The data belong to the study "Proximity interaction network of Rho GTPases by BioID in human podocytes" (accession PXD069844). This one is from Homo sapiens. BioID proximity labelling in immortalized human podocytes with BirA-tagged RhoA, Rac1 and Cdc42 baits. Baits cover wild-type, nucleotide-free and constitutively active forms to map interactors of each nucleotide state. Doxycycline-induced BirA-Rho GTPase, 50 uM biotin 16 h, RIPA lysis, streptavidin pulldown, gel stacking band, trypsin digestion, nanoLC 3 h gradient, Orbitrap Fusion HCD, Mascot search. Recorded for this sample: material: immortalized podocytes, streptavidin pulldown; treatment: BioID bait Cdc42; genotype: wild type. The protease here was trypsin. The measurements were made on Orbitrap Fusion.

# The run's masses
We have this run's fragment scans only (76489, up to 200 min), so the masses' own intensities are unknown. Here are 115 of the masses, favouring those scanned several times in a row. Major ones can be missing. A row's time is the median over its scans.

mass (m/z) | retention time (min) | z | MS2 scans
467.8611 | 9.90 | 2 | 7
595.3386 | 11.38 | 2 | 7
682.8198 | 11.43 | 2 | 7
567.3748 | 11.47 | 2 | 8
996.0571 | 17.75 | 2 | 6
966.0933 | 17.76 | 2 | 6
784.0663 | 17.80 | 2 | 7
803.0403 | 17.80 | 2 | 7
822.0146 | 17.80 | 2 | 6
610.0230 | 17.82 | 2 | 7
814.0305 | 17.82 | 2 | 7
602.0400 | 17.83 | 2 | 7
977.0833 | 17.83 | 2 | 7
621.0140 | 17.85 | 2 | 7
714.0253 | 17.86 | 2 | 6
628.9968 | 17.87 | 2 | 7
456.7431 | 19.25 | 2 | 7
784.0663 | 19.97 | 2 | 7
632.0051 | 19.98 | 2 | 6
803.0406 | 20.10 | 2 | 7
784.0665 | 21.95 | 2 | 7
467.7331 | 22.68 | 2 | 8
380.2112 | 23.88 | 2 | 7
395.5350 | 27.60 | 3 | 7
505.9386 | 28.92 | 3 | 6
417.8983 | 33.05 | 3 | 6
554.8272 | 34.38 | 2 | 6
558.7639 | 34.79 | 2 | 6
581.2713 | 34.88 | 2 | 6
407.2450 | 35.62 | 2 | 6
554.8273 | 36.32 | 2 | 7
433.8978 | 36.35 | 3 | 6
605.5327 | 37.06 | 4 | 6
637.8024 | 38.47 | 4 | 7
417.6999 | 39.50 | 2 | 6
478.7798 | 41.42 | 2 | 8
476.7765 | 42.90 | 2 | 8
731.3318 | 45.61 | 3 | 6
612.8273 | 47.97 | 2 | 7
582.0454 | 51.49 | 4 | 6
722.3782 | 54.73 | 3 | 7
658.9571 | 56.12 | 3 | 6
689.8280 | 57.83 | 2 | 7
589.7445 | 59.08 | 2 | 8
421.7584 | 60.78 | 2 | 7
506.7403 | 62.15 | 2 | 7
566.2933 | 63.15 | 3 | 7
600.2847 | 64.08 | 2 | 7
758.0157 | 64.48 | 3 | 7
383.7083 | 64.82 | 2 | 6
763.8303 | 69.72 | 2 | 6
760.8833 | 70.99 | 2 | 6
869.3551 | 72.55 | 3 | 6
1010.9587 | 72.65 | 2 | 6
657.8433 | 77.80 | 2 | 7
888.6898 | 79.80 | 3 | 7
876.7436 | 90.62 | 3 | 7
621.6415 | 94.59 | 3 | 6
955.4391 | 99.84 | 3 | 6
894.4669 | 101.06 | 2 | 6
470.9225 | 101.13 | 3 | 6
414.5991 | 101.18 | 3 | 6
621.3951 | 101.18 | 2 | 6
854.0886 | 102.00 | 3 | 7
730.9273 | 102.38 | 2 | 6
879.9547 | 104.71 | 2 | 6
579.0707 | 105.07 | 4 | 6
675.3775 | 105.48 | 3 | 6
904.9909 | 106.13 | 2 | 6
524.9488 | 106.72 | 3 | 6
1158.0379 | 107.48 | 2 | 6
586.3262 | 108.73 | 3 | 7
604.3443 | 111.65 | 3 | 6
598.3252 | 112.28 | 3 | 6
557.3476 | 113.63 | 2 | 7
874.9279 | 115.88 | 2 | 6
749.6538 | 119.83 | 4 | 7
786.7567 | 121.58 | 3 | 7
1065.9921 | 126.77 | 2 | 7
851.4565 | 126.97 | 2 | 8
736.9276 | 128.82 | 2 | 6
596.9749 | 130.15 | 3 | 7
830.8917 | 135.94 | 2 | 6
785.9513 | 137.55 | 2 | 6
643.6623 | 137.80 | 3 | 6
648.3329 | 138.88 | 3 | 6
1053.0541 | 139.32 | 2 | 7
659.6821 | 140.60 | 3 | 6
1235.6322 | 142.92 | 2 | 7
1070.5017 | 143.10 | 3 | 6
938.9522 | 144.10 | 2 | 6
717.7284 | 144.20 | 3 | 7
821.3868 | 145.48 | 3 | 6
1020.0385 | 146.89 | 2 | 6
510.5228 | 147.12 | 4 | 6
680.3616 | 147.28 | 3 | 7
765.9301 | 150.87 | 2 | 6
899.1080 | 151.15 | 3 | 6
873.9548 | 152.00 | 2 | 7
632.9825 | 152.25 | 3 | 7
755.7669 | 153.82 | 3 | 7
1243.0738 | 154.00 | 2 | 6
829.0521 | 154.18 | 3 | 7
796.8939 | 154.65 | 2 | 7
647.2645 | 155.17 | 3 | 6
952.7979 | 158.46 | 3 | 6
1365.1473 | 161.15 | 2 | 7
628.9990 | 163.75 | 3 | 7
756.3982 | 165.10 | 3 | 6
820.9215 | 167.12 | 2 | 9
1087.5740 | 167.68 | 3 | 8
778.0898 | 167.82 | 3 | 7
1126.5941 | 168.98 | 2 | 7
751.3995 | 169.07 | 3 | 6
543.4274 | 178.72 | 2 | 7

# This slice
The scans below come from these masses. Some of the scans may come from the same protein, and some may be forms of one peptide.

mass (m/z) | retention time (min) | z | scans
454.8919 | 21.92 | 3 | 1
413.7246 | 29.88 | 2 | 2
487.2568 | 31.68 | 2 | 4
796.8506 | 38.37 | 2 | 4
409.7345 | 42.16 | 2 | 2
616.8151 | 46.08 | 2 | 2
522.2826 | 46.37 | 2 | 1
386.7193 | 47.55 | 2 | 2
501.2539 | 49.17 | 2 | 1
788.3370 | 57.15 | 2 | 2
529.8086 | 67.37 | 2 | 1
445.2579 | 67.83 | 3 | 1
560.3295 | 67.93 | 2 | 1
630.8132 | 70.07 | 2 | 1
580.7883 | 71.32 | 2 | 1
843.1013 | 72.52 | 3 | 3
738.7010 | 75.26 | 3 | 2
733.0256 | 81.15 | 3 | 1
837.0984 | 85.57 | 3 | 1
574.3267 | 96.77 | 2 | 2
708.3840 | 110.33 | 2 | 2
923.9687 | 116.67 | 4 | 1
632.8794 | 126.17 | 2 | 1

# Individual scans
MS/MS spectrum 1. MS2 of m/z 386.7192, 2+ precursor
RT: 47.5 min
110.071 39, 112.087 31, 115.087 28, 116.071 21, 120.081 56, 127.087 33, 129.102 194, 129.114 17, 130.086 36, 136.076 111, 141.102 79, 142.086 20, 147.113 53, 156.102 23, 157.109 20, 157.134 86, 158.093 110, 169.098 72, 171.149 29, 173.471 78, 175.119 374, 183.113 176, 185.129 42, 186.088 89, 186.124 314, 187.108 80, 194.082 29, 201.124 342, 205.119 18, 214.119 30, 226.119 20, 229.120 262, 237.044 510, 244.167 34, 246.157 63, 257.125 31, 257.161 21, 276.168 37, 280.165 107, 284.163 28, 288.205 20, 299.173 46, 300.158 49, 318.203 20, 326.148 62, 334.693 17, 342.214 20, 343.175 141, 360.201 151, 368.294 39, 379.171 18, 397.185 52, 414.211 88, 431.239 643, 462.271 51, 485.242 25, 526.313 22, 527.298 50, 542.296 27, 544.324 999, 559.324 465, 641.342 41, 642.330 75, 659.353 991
Identified fragments: R-17 immonium (112.09) | R immonium (129.11) | y1-18 (157.11) | int. IA-28 (157.13) | y1-17 (158.09) | y1 (175.12) | int. IA (185.13) | int. AN (186.09) | a2 (201.12) | b2 (229.12) | y2 (246.16) | int. ANA (257.13) | int. IAN (299.17) | int. DIA (300.16) | y3-17 (343.18) | y3 (360.20) | y4-17 (414.21) | y4 (431.24) | y5-17 (527.30) | y5 (544.32) | y6-18 (641.34) | y6-17 (642.33) | y6 (659.35)
Sequence: IDIANAR
Assignment confidence: confident
Other candidates: nothing close
Protein: Synaptosomal-associated protein 23 (SNAP23, O00161)

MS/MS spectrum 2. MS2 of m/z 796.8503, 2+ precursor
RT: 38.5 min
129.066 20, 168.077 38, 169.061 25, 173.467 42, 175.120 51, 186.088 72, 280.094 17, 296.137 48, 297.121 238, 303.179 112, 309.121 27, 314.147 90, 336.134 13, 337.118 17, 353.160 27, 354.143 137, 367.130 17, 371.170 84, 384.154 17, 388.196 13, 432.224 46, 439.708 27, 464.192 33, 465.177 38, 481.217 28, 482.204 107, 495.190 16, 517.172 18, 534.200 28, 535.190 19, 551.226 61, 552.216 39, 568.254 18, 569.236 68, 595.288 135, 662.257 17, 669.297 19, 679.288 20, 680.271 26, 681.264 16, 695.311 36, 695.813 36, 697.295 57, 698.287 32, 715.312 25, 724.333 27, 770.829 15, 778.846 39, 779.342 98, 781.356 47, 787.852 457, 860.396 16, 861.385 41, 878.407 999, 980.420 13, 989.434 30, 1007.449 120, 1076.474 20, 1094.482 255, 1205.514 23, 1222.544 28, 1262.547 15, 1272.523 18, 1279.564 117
Identified fragments: b2-18 (168.08) | b2-17 (169.06) | y1 (175.12) | b2 (186.09) | b3-18 (296.14) | b3-17 (297.12) | y2 (303.18) | b3 (314.15) | b4-18 (353.16) | b4-17 (354.14) | b4 (371.17) | y3 (432.22) | y7(2+) (439.71) | b5-18 (481.22) | b5-17 (482.20) | b6-18 (568.25) | b6-17 (569.24) | y4 (595.29) | y12-18(2+) (695.31) | y12-18(2+) 13C (695.81) | b7-18 (697.30) | b7 (715.31) | y5 (724.33) | y6 (781.36) | parent-18(2+) (787.85) | y7-18 (860.40) | y7-17 (861.39) | y7 (878.41) | b10-18 (980.42) | y8-18 (989.43) | y8 (1007.45) | y9-18 (1076.47) | y9 (1094.48) | y10-17 (1205.51) | y10 (1222.54) | y11-17 (1262.55) | b12-18 (1272.52) | y11 (1279.56)
Sequence: QGQGQSEPGEYEQR
Assignment confidence: confident
Other candidates: nothing close
Protein: Cell surface glycoprotein MUC18 (MCAM, P43121)

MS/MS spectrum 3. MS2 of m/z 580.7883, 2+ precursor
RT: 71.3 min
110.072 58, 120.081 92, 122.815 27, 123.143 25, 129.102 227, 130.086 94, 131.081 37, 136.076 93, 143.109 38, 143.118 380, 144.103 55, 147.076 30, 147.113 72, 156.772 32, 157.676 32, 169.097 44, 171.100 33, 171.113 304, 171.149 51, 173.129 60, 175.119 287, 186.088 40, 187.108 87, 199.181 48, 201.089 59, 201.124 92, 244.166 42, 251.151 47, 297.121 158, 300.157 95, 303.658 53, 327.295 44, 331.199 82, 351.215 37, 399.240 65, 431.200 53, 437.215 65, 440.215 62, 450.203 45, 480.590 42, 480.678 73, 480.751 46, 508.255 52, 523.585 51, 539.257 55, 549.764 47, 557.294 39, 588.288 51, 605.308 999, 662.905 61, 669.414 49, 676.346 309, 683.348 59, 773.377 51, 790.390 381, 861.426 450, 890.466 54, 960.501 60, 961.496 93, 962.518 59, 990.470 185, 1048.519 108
Identified fragments: F immonium (120.08) | a2 (143.12) | int. AP (169.10) | b2 (171.11) | y1 (175.12) | int. AN (186.09) | int. EA (201.09) | b3 (300.16) | y3 (437.22) | y4 (508.26) | y5 (605.31) | y6 (676.35) | y7 (790.39) | y8 (861.43) | y9 (990.47)
Sequence: GLEANAPAFDR
Assignment confidence: confident
Other candidates: nothing close
Protein: Synaptojanin-2 (SYNJ2, O15056)

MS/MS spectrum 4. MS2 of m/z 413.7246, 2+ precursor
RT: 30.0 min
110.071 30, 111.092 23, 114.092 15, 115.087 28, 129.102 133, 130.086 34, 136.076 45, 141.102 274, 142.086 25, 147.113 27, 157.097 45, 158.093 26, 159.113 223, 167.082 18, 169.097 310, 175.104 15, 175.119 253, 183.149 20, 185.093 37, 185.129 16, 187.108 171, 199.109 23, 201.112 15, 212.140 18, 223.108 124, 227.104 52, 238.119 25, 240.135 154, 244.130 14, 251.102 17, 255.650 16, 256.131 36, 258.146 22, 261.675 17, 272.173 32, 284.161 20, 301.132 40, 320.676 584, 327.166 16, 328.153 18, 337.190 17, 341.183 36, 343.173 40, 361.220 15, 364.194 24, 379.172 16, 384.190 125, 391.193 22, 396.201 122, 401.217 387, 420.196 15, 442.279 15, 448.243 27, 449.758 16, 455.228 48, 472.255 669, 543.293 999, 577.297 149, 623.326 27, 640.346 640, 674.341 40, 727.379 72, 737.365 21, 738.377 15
Identified fragments: int. SP-28 (157.10) | y1-17 (158.09) | a2 (159.11) | int. SP-18 (167.08) | b2-18 (169.10) | y1 (175.12) | int. SP (185.09) | b2 (187.11) | int. PE-28 (199.11) | int. PE (227.10) | int. SPA-18 (238.12) | int. PAA (240.14) | int. SPA (256.13) | b3 (284.16) | y6(2+) (320.68) | int. SPAA (327.17) | b4-18 (337.19) | y7(2+) (364.19) | y3-17 (384.19) | y3 (401.22) | y4-17 (455.23) | y4 (472.26) | y5 (543.29) | y6-17 (623.33) | y6 (640.35) | y7 (727.38)
Sequence: VSPAAPER
Assignment confidence: confident
Other candidates: nothing close
Protein: Cell surface glycoprotein MUC18 (MCAM, P43121)

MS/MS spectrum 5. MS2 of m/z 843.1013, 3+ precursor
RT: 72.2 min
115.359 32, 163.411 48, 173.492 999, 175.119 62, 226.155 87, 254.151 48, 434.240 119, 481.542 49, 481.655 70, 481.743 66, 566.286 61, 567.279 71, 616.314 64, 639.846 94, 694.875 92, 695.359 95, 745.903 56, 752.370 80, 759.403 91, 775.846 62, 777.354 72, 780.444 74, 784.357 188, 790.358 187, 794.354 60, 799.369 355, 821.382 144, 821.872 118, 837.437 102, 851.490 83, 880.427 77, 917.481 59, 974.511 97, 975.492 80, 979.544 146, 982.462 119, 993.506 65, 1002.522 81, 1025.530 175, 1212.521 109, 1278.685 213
Identified fragments: y1 (175.12) | int. GPV (254.15) | int. PGPVTN[Deamidated] (567.28) | y13(2+) (639.85) | y14-18(2+) (694.88) | y14-17(2+) (695.36) | b8 (752.37) | y15-17(2+) (759.40) | y7 (780.44) | parent-17(3+) (837.44) | y8 (851.49) | b9 (880.43) | y19(2+) (974.51) | b10-18 (975.49) | y10 (979.54) | b10 (993.51) | y13 (1278.69)
Sequence: QPGPVTN[Deamidated]GQLQQPTTGAASGGYIKR
Assignment confidence: likely
Other candidates: QPGPVTNGQ[Deamidated]LQQPTTGAASGGYIKR (unlikely)
Localization is not certain.
Protein: Synaptosomal-associated protein 23 (SNAP23, O00161)

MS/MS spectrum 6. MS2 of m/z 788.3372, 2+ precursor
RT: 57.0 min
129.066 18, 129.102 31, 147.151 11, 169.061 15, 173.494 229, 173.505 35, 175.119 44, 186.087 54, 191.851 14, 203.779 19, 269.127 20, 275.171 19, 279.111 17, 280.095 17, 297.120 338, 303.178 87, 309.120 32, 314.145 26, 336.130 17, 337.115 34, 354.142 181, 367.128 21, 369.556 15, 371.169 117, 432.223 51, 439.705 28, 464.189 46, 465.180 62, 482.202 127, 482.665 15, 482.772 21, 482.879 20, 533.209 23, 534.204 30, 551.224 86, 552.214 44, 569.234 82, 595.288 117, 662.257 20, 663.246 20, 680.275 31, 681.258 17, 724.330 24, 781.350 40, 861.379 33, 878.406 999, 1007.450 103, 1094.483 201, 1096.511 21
Relative to scan 2, this peptide measures about 17.03 Da lighter. Shared peaks include that scan's y3, y4, y5, y6, y7, y7(2+), y8 and y9. Shifted by that mass: that scan's b2 to 169.06, b3 to 297.12, b4 to 354.14.
Identified fragments: b2 (169.06) | y1 (175.12) | int. GQ (186.09) | a3 (269.13) | b3-18 (279.11) | b3-17 (280.10) | b3 (297.12) | y2 (303.18) | int. QGQ (314.15) | b4-18 (336.13) | b4-17 (337.12) | b4 (354.14) | int. GQGQ (371.17) | y3 (432.22) | y7(2+) (439.71) | b5-18 (464.19) | b5-17 (465.18) | b5 (482.20) | b6-18 (551.22) | b6-17 (552.21) | b6 (569.23) | y4 (595.29) | b7-18 (680.28) | b7-17 (681.26) | y5 (724.33) | y6 (781.35) | y7-17 (861.38) | y7 (878.41) | y8 (1007.45) | y9 (1094.48)
Sequence: [Gln->pyro-Glu]-QGQGQSEPGEYEQR
Assignment confidence: confident
Other candidates: nothing close
Protein: Cell surface glycoprotein MUC18 (MCAM, P43121)

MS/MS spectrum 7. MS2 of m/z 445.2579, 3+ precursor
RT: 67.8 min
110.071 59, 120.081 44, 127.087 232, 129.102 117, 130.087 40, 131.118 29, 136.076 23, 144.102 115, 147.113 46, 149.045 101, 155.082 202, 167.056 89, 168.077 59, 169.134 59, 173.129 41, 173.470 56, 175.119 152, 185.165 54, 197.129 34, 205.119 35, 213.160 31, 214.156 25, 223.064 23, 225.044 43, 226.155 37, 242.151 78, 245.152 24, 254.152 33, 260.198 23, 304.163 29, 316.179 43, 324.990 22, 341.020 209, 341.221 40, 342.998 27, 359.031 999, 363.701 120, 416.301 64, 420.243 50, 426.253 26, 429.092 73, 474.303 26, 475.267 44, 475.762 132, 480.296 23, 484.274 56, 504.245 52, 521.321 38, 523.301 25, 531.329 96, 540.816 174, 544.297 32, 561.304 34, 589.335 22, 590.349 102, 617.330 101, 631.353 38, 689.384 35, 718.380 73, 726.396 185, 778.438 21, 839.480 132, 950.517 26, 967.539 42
Identified fragments: H immonium (110.07) | a2 (127.09) | b2 (155.08) | y1 (175.12) | a3 (226.16) | b3 (254.15) | int. VLQ (341.22) | y5(2+) (363.70) | y6(2+) (420.24) | y10(3+) (426.25) | y3 (474.30) | y7-18(2+) (475.27) | y7-17(2+) (475.76) | y7(2+) (484.27) | y8(2+) (540.82) | y4 (589.34) | y9(2+) (590.35) | y5 (726.40) | y6 (839.48) | y7-17 (950.52) | y7 (967.54)
Sequence: GPVLQLHDLK[Carboxymethyl]R
Assignment confidence: possible
Other candidates: nothing close
Protein: Cell surface glycoprotein MUC18 (MCAM, P43121), if the peptide is right

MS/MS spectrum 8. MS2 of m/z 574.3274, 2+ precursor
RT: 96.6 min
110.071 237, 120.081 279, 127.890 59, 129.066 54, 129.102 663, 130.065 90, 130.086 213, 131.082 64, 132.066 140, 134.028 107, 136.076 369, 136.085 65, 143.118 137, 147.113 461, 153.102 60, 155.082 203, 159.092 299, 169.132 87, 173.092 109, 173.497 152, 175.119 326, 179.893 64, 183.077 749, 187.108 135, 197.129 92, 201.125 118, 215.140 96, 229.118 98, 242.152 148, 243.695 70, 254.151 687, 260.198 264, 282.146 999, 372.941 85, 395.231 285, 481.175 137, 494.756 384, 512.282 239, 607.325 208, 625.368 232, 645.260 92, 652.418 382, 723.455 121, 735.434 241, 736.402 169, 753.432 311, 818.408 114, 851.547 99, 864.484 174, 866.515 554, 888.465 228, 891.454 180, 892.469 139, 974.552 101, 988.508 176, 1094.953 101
Identified fragments: H immonium (110.07) | y1-18 (129.10) | y1-17 (130.09) | y1 (147.11) | a2 (155.08) | b2 (183.08) | int. PV (197.13) | int. DL-28 (201.13) | int. DL (229.12) | int. LQ (242.15) | a3 (254.15) | y2 (260.20) | b3 (282.15) | b4 (395.23) | y4 (512.28) | y5 (625.37) | y6-17 (736.40) | y6 (753.43) | y7 (866.52) | b8 (888.47)
Sequence: [Formyl]-GPVLQLHDLK
Assignment confidence: probable
Other candidates: nothing close
Protein: Cell surface glycoprotein MUC18 (MCAM, P43121)

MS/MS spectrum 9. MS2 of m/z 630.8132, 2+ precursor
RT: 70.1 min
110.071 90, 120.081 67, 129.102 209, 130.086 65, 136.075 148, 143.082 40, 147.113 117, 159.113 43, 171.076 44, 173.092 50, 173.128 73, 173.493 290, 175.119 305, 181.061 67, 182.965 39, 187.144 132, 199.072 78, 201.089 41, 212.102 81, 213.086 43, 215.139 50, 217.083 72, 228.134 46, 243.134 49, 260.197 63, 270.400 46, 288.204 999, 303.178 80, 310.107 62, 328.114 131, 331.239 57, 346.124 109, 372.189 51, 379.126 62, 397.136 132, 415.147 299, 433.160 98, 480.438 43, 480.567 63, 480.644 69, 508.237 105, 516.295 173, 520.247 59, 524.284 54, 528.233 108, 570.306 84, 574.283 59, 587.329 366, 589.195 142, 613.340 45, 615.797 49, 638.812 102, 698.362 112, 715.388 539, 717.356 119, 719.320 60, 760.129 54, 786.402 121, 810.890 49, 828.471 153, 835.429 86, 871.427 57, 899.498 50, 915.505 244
Identified fragments: y1 (175.12) | b2-18 (199.07) | b2 (217.08) | y2 (303.18) | b3-18 (328.11) | b3 (346.12) | b4-18 (415.15) | b4 (433.16) | y4 (516.30) | b5-18 (528.23) | y5-17 (570.31) | y5 (587.33) | y6-17 (698.36) | y6 (715.39) | y7 (828.47) | y8 (915.51)
Sequence: [Formyl]-STESLQANVQR
Assignment confidence: probable
Other candidates: nothing close
Protein: Large ribosomal subunit protein eL13 (RPL13, P26373)

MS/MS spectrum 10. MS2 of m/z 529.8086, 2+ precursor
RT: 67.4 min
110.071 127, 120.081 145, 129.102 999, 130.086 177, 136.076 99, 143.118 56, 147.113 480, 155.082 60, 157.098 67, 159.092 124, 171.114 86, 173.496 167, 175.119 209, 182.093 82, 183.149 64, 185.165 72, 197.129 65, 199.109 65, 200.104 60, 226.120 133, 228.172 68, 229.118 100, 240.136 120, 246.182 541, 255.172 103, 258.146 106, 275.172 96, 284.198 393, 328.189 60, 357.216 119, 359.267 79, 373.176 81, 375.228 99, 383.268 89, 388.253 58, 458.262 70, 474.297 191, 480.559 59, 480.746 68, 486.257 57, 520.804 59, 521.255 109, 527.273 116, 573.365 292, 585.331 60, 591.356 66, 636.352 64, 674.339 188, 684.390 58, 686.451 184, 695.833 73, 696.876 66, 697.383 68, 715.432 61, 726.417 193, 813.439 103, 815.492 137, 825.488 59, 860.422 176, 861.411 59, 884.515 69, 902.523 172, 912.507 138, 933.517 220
Identified fragments: a1 (129.10) | y1-17 (130.09) | y1 (147.11) | b1 (157.10) | b2-18 (226.12) | y2-18 (228.17) | int. VE (229.12) | y2 (246.18) | int. VVE (328.19) | y3-18 (357.22) | b3 (373.18) | y3 (375.23) | a4 (458.26) | y4 (474.30) | b4 (486.26) | parent-18(2+) (520.80) | y5 (573.37) | b5 (585.33) | b6 (684.39) | y6 (686.45) | b7 (813.44) | y7 (815.49) | y8-18 (884.52) | y8 (902.52) | b8 (912.51)
Sequence: [Formyl]-KSELVVEVK
Assignment confidence: probable
Other candidates: nothing close
Protein: Cell surface glycoprotein MUC18 (MCAM, P43121)

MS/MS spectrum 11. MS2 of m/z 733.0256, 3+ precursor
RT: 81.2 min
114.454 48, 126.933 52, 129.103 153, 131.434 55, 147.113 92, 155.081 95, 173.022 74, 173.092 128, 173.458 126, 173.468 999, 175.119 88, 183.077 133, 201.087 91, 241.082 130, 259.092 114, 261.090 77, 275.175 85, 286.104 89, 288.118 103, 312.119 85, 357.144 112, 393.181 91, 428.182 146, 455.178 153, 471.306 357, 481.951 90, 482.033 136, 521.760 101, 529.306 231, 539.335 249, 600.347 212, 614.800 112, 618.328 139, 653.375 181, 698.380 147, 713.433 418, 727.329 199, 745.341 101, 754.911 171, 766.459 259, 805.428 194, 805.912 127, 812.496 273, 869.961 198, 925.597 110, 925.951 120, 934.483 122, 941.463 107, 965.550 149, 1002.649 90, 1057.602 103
Identified fragments: y1-18 (129.10) | y1 (147.11) | a2 (173.09) | b2-18 (183.08) | b2 (201.09) | b3-18 (312.12) | y4 (471.31) | y5 (600.35) | y6 (713.43) | y14(2+) (754.91) | y15(2+) (805.43) | y7 (812.50) | y16(2+) (869.96) | y8 (925.60) | y17-17(2+) (925.95) | y17(2+) (934.48)
Sequence: EAEEETTNDN[Ammonia-loss]GVLVLEPARK
Assignment confidence: unlikely
Other candidates: EAEEETTN[Ammonia-loss]DNGVLVLEPARK (unlikely)
Localization is not certain.
Protein: Cell surface glycoprotein MUC18 (MCAM, P43121), if the peptide is right

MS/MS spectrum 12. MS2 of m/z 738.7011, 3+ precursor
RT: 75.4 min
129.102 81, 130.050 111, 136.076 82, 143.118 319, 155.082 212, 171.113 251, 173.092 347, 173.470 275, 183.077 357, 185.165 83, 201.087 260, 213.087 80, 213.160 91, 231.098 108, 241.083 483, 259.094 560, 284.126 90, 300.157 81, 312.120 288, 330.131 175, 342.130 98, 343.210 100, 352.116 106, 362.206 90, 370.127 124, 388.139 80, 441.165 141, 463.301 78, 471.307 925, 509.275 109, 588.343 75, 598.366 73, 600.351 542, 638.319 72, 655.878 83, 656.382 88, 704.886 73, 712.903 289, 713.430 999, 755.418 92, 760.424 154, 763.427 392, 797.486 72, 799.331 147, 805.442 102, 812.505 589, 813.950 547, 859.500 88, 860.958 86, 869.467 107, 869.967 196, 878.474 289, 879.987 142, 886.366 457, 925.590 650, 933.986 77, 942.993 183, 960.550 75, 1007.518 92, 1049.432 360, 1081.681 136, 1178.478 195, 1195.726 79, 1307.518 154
Identified fragments: y1-18 (129.10) | a2 (173.09) | b2-18 (183.08) | int. VL-28 (185.17) | b2 (201.09) | int. ET-18 (213.09) | int. VL (213.16) | int. ET (231.10) | int. EE-18 (241.08) | int. EE (259.09) | b3-18 (312.12) | b3 (330.13) | int. EEE-18 (370.13) | int. EEE (388.14) | b4-18 (441.17) | y8(2+) (463.30) | y4 (471.31) | y11(2+) (598.37) | y5 (600.35) | y12(2+) (655.88) | y12(2+) 13C (656.38) | y13(2+) (712.90) | y6 (713.43) | y14(2+) (763.43) | y15-17(2+) (805.44) | y7 (812.51) | y15(2+) (813.95) | y16-18(2+) (869.47) | y16-17(2+) (869.97) | y16(2+) (878.47) | y8 (925.59) | y17-18(2+) (933.99) | y17(2+) (942.99) | y18(2+) (1007.52) | y10 (1081.68) | y11 (1195.73)
Sequence: EAEEETTNDNGVLVLEPARK
Assignment confidence: confident
Other candidates: nothing close
Protein: Cell surface glycoprotein MUC18 (MCAM, P43121)

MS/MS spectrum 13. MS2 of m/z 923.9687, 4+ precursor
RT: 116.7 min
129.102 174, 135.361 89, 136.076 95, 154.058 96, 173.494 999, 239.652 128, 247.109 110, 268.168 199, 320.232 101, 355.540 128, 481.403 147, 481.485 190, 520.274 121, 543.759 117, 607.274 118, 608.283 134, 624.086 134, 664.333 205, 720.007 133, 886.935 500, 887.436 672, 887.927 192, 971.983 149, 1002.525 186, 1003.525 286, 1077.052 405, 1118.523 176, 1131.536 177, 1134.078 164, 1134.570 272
Identified fragments: Y immonium (136.08) | int. PLG (268.17) | b4 (520.27) | b9(2+) (543.76) | b11(2+) (664.33) | y16(2+) (886.94) | y16(2+) 13C (887.44) | y18(2+) (971.98) | y20(2+) (1077.05) | y10 (1118.52) | y21(2+) (1134.08) | y21(2+) 13C (1134.57)
Sequence: VYK[Carboxymethyl]APEEPNIQVNPLGIPVNSKEPEEVATC[Carboxymethyl]VGR
Assignment confidence: unlikely
Other candidates: nothing close
Protein: Cell surface glycoprotein MUC18 (MCAM, P43121), if the peptide is right

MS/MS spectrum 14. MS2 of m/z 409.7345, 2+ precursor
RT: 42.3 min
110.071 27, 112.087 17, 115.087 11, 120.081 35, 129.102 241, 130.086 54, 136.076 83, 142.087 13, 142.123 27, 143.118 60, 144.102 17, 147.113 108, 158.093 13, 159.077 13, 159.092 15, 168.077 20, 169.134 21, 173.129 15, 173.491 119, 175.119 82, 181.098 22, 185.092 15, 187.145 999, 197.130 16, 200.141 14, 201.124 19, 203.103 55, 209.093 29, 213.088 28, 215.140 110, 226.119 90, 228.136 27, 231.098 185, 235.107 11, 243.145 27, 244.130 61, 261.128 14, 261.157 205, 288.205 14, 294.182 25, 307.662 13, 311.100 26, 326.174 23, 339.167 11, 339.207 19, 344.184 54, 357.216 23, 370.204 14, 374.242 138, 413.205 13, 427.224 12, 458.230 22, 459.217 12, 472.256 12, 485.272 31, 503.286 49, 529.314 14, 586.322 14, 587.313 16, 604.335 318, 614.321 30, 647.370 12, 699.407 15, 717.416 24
Identified fragments: y1-18 (129.10) | y1-17 (130.09) | y1 (147.11) | a2 (187.15) | b2-18 (197.13) | int. LN-28 (200.14) | int. TE-28 (203.10) | int. TE-18 (213.09) | b2 (215.14) | int. LN (228.14) | int. TE (231.10) | y2-18 (243.15) | y2-17 (244.13) | y2 (261.16) | int. LTE-18 (326.17) | int. LTE (344.18) | y3-17 (357.22) | y3 (374.24) | b4-18 (427.22) | y4-18 (485.27) | y4 (503.29) | y5-18 (586.32) | y5-17 (587.31) | y5 (604.34) | y6-18 (699.41) | y6 (717.42)
Sequence: TLTELNK
Assignment confidence: confident
Other candidates: nothing close
Protein: Synaptosomal-associated protein 23 (SNAP23, O00161)

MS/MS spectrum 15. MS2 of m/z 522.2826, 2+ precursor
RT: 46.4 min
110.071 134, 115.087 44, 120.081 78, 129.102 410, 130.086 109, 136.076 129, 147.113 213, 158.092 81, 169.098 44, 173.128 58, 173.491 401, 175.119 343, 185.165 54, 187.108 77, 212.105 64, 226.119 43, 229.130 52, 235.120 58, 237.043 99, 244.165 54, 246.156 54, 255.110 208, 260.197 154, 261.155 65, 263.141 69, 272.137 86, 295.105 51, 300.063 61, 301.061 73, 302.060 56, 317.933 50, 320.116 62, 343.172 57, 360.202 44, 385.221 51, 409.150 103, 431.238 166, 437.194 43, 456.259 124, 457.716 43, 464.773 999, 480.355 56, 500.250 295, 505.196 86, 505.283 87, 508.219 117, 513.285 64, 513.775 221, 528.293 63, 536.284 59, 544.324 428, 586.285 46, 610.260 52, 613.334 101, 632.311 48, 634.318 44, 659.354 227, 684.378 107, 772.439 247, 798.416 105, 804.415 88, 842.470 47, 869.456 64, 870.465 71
Compared with scan 1, this peptide measures about 271.13 Da heavier. Recurring here: scan 1's y1, y2, y3, y4, y5 and y6. Shifted by that mass: scan 1's b2 to 500.25 (b4 here).
Identified fragments: y1-17 (158.09) | y1 (175.12) | y2-17 (229.13) | y2 (246.16) | b2-17 (255.11) | b2 (272.14) | y3-17 (343.17) | y3 (360.20) | b3 (385.22) | y4 (431.24) | y8-17(2+) (456.26) | y8(2+) (464.77) | b4 (500.25) | parent-18(2+) (513.29) | parent-17(2+) (513.78) | y5 (544.32) | b5 (613.33) | y6 (659.35) | b6 (684.38) | y7 (772.44) | b7 (798.42) | b8 (869.46) | b8 13C (870.47)
Sequence: DRIDIANAR
Assignment confidence: confident
Other candidates: nothing close
Protein: Synaptosomal-associated protein 23 (SNAP23, O00161)

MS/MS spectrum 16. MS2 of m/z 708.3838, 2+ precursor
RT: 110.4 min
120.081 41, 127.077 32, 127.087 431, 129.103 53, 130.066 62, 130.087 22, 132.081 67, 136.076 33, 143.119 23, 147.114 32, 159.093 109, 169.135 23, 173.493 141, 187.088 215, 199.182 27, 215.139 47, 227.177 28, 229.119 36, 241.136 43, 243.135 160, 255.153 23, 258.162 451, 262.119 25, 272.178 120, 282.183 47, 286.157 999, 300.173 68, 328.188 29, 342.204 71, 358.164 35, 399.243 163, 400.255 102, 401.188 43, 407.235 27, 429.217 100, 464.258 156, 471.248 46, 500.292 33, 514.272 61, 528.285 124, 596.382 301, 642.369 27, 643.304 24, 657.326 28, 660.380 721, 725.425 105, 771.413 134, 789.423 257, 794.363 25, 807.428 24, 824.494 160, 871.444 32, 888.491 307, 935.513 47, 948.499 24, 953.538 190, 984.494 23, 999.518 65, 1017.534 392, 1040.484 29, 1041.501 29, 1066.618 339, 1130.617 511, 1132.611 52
Identified fragments: y1-18 (129.10) | y1-17 (130.09) | y1 (147.11) | W immonium (159.09) | int. LE-28 (215.14) | int. EV (229.12) | int. LE (243.14) | a2 (258.16) | int. WL-28 (272.18) | b2 (286.16) | int. WL (300.17) | int. LEV (342.20) | int. EVE (358.16) | b3 (399.24) | y4-64 (400.26) | int. PVGM[Oxidation] (401.19) | y3 (407.24) | int. WLE (429.22) | y4 (464.26) | int. LEVE (471.25) | a4 (500.29) | int. PVGM[Oxidation]L (514.27) | b4 (528.29) | y6-64 (596.38) | y6 (660.38) | y7-64 (725.43) | y7-18 (771.41) | y7 (789.42) | y8-64 (824.49) | y8 (888.49) | y9-64 (953.54) | y9-18 (999.52) | y9 (1017.53) | y10-64 (1066.62) | y10 (1130.62)
Sequence: VWLEVEPVGM[Oxidation]LK
Assignment confidence: confident
Other candidates: nothing close
Protein: Cell surface glycoprotein MUC18 (MCAM, P43121)

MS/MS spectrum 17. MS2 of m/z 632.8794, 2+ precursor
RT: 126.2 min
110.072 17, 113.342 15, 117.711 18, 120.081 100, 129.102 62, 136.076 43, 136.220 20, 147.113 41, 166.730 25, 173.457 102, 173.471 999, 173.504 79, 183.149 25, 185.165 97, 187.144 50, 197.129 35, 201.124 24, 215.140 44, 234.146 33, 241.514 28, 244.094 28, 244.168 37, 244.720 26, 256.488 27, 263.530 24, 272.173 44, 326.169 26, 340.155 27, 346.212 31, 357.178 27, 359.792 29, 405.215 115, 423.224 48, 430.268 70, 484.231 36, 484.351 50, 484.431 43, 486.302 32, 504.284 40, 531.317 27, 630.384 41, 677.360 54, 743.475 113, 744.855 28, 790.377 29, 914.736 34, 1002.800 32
Identified fragments: y1-18 (129.10) | y1 (147.11) | y2 (234.15) | b4-18 (405.22) | b4 (423.22) | y4 (430.27) | b5-18 (504.28) | y5 (531.32) | y6 (630.38) | y7 (743.48)
Sequence: [Gln->pyro-Glu]-QPLTVIVTPVSK
Assignment confidence: confident
Other candidates: nothing close
Protein: E3 ubiquitin-protein ligase Itchy homolog (ITCH, Q96J02)

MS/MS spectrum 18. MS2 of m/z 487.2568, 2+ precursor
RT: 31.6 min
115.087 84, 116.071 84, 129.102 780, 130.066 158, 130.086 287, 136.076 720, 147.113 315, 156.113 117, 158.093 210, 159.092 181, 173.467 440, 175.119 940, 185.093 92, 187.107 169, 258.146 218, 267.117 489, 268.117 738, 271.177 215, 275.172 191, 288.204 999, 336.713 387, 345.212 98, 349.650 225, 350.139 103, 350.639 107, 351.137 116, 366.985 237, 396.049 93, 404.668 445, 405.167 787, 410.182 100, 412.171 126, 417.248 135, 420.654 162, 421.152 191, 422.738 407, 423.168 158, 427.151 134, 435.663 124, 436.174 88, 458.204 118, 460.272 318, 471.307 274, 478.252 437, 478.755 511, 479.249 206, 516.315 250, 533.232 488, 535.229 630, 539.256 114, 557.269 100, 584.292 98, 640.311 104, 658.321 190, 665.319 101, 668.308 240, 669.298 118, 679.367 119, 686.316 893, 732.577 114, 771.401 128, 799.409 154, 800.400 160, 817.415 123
Identified fragments: y1-17 (158.09) | y1 (175.12) | y2-17 (271.18) | y2 (288.20) | y5(2+) (336.71) | y3 (417.25) | y7(2+) (422.74) | b4 (458.20) | parent-18(2+) (478.25) | parent-18(2+) 13C (478.76) | y4 (516.32) | b5-18 (539.26) | b5 (557.27) | a6 (658.32) | b6-18 (668.31) | b6 (686.32) | a7 (771.40) | b7 (799.41)
Sequence: EGDRVEIR
Assignment confidence: confident
Other candidates: nothing close
Protein: Cell surface glycoprotein MUC18 (MCAM, P43121)

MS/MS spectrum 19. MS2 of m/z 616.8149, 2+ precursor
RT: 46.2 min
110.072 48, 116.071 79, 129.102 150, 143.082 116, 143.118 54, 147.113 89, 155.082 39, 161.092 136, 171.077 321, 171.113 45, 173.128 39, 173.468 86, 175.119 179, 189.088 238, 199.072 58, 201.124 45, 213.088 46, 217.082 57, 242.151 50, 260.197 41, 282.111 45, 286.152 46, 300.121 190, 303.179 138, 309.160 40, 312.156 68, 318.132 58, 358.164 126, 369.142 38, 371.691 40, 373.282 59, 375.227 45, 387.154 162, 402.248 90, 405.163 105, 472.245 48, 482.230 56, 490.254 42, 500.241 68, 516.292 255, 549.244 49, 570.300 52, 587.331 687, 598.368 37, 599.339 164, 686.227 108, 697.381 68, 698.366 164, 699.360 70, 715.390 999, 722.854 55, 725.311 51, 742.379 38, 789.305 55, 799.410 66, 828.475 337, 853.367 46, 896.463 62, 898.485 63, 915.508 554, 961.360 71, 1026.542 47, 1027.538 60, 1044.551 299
Compared with scan 9, this peptide measures about 28.00 Da lighter. Shared peaks include that scan's y1, y2, y4, y5, y6, y7 and y8. Moved by the same mass: that scan's b2 to 189.09, b3 to 318.13, b4 to 405.16.
Identified fragments: a2 (161.09) | b2-18 (171.08) | int. SL-28 (173.13) | y1 (175.12) | b2 (189.09) | int. ES-18 (199.07) | int. SL (201.12) | int. ES (217.08) | int. LQ (242.15) | y2-17 (286.15) | b3-18 (300.12) | y2 (303.18) | b3 (318.13) | b4-18 (387.15) | y3 (402.25) | b4 (405.16) | b5-18 (500.24) | y4 (516.29) | y5-17 (570.30) | y5 (587.33) | y6-17 (698.37) | y6 (715.39) | y7 (828.48) | y8-17 (898.49) | y8 (915.51) | y9-18 (1026.54) | y9-18 13C (1027.54) | y9 (1044.55)
Sequence: STESLQANVQR
Assignment confidence: confident
Other candidates: nothing close
Protein: Large ribosomal subunit protein eL13 (RPL13, P26373)

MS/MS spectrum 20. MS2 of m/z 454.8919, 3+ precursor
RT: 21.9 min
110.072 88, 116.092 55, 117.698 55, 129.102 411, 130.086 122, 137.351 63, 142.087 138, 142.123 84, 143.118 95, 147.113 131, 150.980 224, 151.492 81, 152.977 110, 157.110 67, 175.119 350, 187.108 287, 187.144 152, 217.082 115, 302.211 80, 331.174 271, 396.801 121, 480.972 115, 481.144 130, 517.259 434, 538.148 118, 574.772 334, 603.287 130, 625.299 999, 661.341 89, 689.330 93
Identified fragments: y1-18 (157.11) | y1 (175.12) | a2 (187.14) | int. TD (217.08) | y5(2+) (331.17) | y8(2+) (517.26) | y9(2+) (574.77) | y10(2+) (625.30) | y5 (661.34)
Sequence: ITDK[Carboxymethyl]ADTNRDR
Assignment confidence: likely
Other candidates: nothing close
Protein: Synaptosomal-associated protein 23 (SNAP23, O00161), if the peptide is right

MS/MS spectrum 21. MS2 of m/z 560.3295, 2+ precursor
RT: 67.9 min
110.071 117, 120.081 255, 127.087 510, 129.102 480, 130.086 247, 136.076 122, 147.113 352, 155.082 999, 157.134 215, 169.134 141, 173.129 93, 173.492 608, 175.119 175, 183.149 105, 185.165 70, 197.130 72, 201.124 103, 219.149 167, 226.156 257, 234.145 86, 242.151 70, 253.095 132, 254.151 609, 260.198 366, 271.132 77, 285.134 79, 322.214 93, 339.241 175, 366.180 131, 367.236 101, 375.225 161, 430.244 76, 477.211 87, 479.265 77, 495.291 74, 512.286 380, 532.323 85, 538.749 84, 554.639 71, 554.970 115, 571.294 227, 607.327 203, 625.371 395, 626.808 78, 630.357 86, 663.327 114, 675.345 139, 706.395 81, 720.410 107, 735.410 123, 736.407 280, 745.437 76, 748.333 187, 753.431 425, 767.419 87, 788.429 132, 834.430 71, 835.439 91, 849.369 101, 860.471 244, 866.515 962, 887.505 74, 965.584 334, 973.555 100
Against scan 8, the neutral mass is about 28.00 Da lighter. Recurring here: that scan's y1, y2, y4, y5, y6 and y7. Shifted by that mass: scan 8's b2 to 155.08, b3 to 254.15, b4 to 367.24, b8 to 860.47.
Identified fragments: H immonium (110.07) | a2 (127.09) | y1-18 (129.10) | y1-17 (130.09) | y1 (147.11) | b2 (155.08) | int. PV-28 (169.13) | int. PV (197.13) | a3 (226.16) | int. LQ (242.15) | int. HD (253.10) | b3 (254.15) | y2 (260.20) | a4 (339.24) | int. LHD (366.18) | b4 (367.24) | y3 (375.23) | int. LHDL (479.27) | b5 (495.29) | y4 (512.29) | y5 (625.37) | y6-18 (735.41) | y6-17 (736.41) | b7 (745.44) | y6 (753.43) | b8 (860.47) | y7 (866.52) | y8 (965.58) | b9 (973.56)
Sequence: GPVLQLHDLK
Assignment confidence: confident
Other candidates: nothing close
Protein: Cell surface glycoprotein MUC18 (MCAM, P43121)

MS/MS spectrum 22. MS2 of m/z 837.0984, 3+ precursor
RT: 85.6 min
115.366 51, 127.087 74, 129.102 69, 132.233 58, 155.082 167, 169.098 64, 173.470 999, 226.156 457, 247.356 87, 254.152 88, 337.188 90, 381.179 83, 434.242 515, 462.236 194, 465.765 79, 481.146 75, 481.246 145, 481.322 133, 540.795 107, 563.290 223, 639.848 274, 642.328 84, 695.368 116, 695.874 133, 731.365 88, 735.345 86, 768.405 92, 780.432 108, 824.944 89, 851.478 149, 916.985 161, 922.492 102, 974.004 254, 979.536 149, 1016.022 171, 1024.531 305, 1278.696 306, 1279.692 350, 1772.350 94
Identified fragments: int. GPV (254.15) | a5 (434.24) | b5 (462.24) | y11(2+) (540.80) | b6 (563.29) | y13(2+) (639.85) | y14-17(2+) (695.37) | y14-17(2+) 13C (695.87) | y7 (780.43) | y8 (851.48) | y18(2+) (916.99) | y19(2+) (974.00) | y10 (979.54) | y20-17(2+) (1016.02) | y20(2+) (1024.53) | y13 (1278.70) | y13 13C (1279.69)
Sequence: [Gln->pyro-Glu]-QPGPVTNGQLQQPTTGAASGGYIKR
Assignment confidence: probable
Other candidates: nothing close
Protein: Synaptosomal-associated protein 23 (SNAP23, O00161)

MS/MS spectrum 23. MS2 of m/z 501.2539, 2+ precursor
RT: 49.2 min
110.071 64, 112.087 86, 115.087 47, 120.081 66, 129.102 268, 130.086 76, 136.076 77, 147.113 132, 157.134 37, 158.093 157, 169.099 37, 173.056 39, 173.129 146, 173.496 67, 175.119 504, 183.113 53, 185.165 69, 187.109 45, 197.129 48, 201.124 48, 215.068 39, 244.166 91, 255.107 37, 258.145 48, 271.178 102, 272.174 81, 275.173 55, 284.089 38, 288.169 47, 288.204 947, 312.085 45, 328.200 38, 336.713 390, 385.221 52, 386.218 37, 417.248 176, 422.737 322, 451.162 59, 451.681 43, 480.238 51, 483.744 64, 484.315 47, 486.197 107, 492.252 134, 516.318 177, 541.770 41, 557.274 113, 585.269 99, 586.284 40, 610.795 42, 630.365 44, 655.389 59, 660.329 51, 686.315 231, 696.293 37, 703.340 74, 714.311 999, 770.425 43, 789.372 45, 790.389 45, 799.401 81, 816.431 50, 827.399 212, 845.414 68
Compared with scan 18, the neutral mass is about 27.99 Da heavier. The peaks in common include that scan's y1, y2, y3, y4, y5(2+) and y7(2+). Moved by the same mass: that scan's b4 to 486.20, b5 to 585.27, b6 to 714.31, b7 to 827.40.
Identified fragments: R-17 immonium (112.09) | y1-17 (158.09) | int. GD (173.06) | y1 (175.12) | b2 (215.07) | y2-17 (271.18) | y2 (288.20) | b3-18 (312.09) | y5-17(2+) (328.20) | y5(2+) (336.71) | y6-18(2+) (385.22) | y3 (417.25) | y7(2+) (422.74) | b4 (486.20) | parent-18(2+) (492.25) | y4 (516.32) | a5 (557.27) | b5 (585.27) | y5-17 (655.39) | a6 (686.32) | b6-18 (696.29) | b6 (714.31) | y6-17 (770.43) | a7 (799.40) | b7 (827.40)
Sequence: [Formyl]-EGDRVEIR
Assignment confidence: probable
Other candidates: nothing close
Protein: Cell surface glycoprotein MUC18 (MCAM, P43121)

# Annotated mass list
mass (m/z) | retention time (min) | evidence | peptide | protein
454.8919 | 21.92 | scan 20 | ITDK[Carboxymethyl]ADTNRDR (uncertain) | SNAP23, if the peptide is right
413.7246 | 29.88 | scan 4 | VSPAAPER | MCAM
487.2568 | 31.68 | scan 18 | EGDRVEIR | MCAM
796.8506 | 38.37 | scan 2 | QGQGQSEPGEYEQR | MCAM
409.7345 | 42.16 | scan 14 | TLTELNK | SNAP23
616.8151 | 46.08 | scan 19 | STESLQANVQR | RPL13
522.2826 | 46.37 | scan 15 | DRIDIANAR | SNAP23
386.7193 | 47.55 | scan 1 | IDIANAR | SNAP23
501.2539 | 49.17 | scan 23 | [Formyl]-EGDRVEIR | MCAM
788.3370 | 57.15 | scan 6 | [Gln->pyro-Glu]-QGQGQSEPGEYEQR | MCAM
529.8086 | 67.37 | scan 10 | [Formyl]-KSELVVEVK | MCAM
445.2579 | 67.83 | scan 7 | GPVLQLHDLK[Carboxymethyl]R (uncertain) | MCAM, if the peptide is right
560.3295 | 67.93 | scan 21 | GPVLQLHDLK | MCAM
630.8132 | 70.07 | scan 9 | [Formyl]-STESLQANVQR | RPL13
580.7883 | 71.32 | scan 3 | GLEANAPAFDR | SYNJ2
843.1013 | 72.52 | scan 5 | QPGPVTN[Deamidated]GQLQQPTTGAASGGYIKR (site uncertain) | SNAP23
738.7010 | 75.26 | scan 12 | EAEEETTNDNGVLVLEPARK | MCAM
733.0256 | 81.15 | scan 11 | EAEEETTNDN[Ammonia-loss]GVLVLEPARK (only a guess) | MCAM, if the peptide is right
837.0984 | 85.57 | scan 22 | [Gln->pyro-Glu]-QPGPVTNGQLQQPTTGAASGGYIKR | SNAP23
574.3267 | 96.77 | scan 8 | [Formyl]-GPVLQLHDLK | MCAM
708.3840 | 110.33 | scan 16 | VWLEVEPVGM[Oxidation]LK | MCAM
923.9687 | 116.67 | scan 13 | VYK[Carboxymethyl]APEEPNIQVNPLGIPVNSKEPEEVATC[Carboxymethyl]VGR (only a guess) | MCAM, if the peptide is right
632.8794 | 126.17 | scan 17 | [Gln->pyro-Glu]-QPLTVIVTPVSK | ITCH

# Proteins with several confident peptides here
- Scans 1, 5, 14, 15 and 22: 4 peptides of Synaptosomal-associated protein 23 (SNAP23, O00161). These scans cover residues 72-78, 118-142 and 196-204 of its 211 residues. Scan 20 may belong here too.
- Scans 2, 4, 6, 8, 10, 12, 16, 18, 21 and 23: 7 peptides of Cell surface glycoprotein MUC18 (MCAM, P43121). These scans cover residues 78-91, 252-271, 293-312, 348-355, 389-398 and 605-613 of its 646 residues. Scans 7, 11 and 13 may belong here too.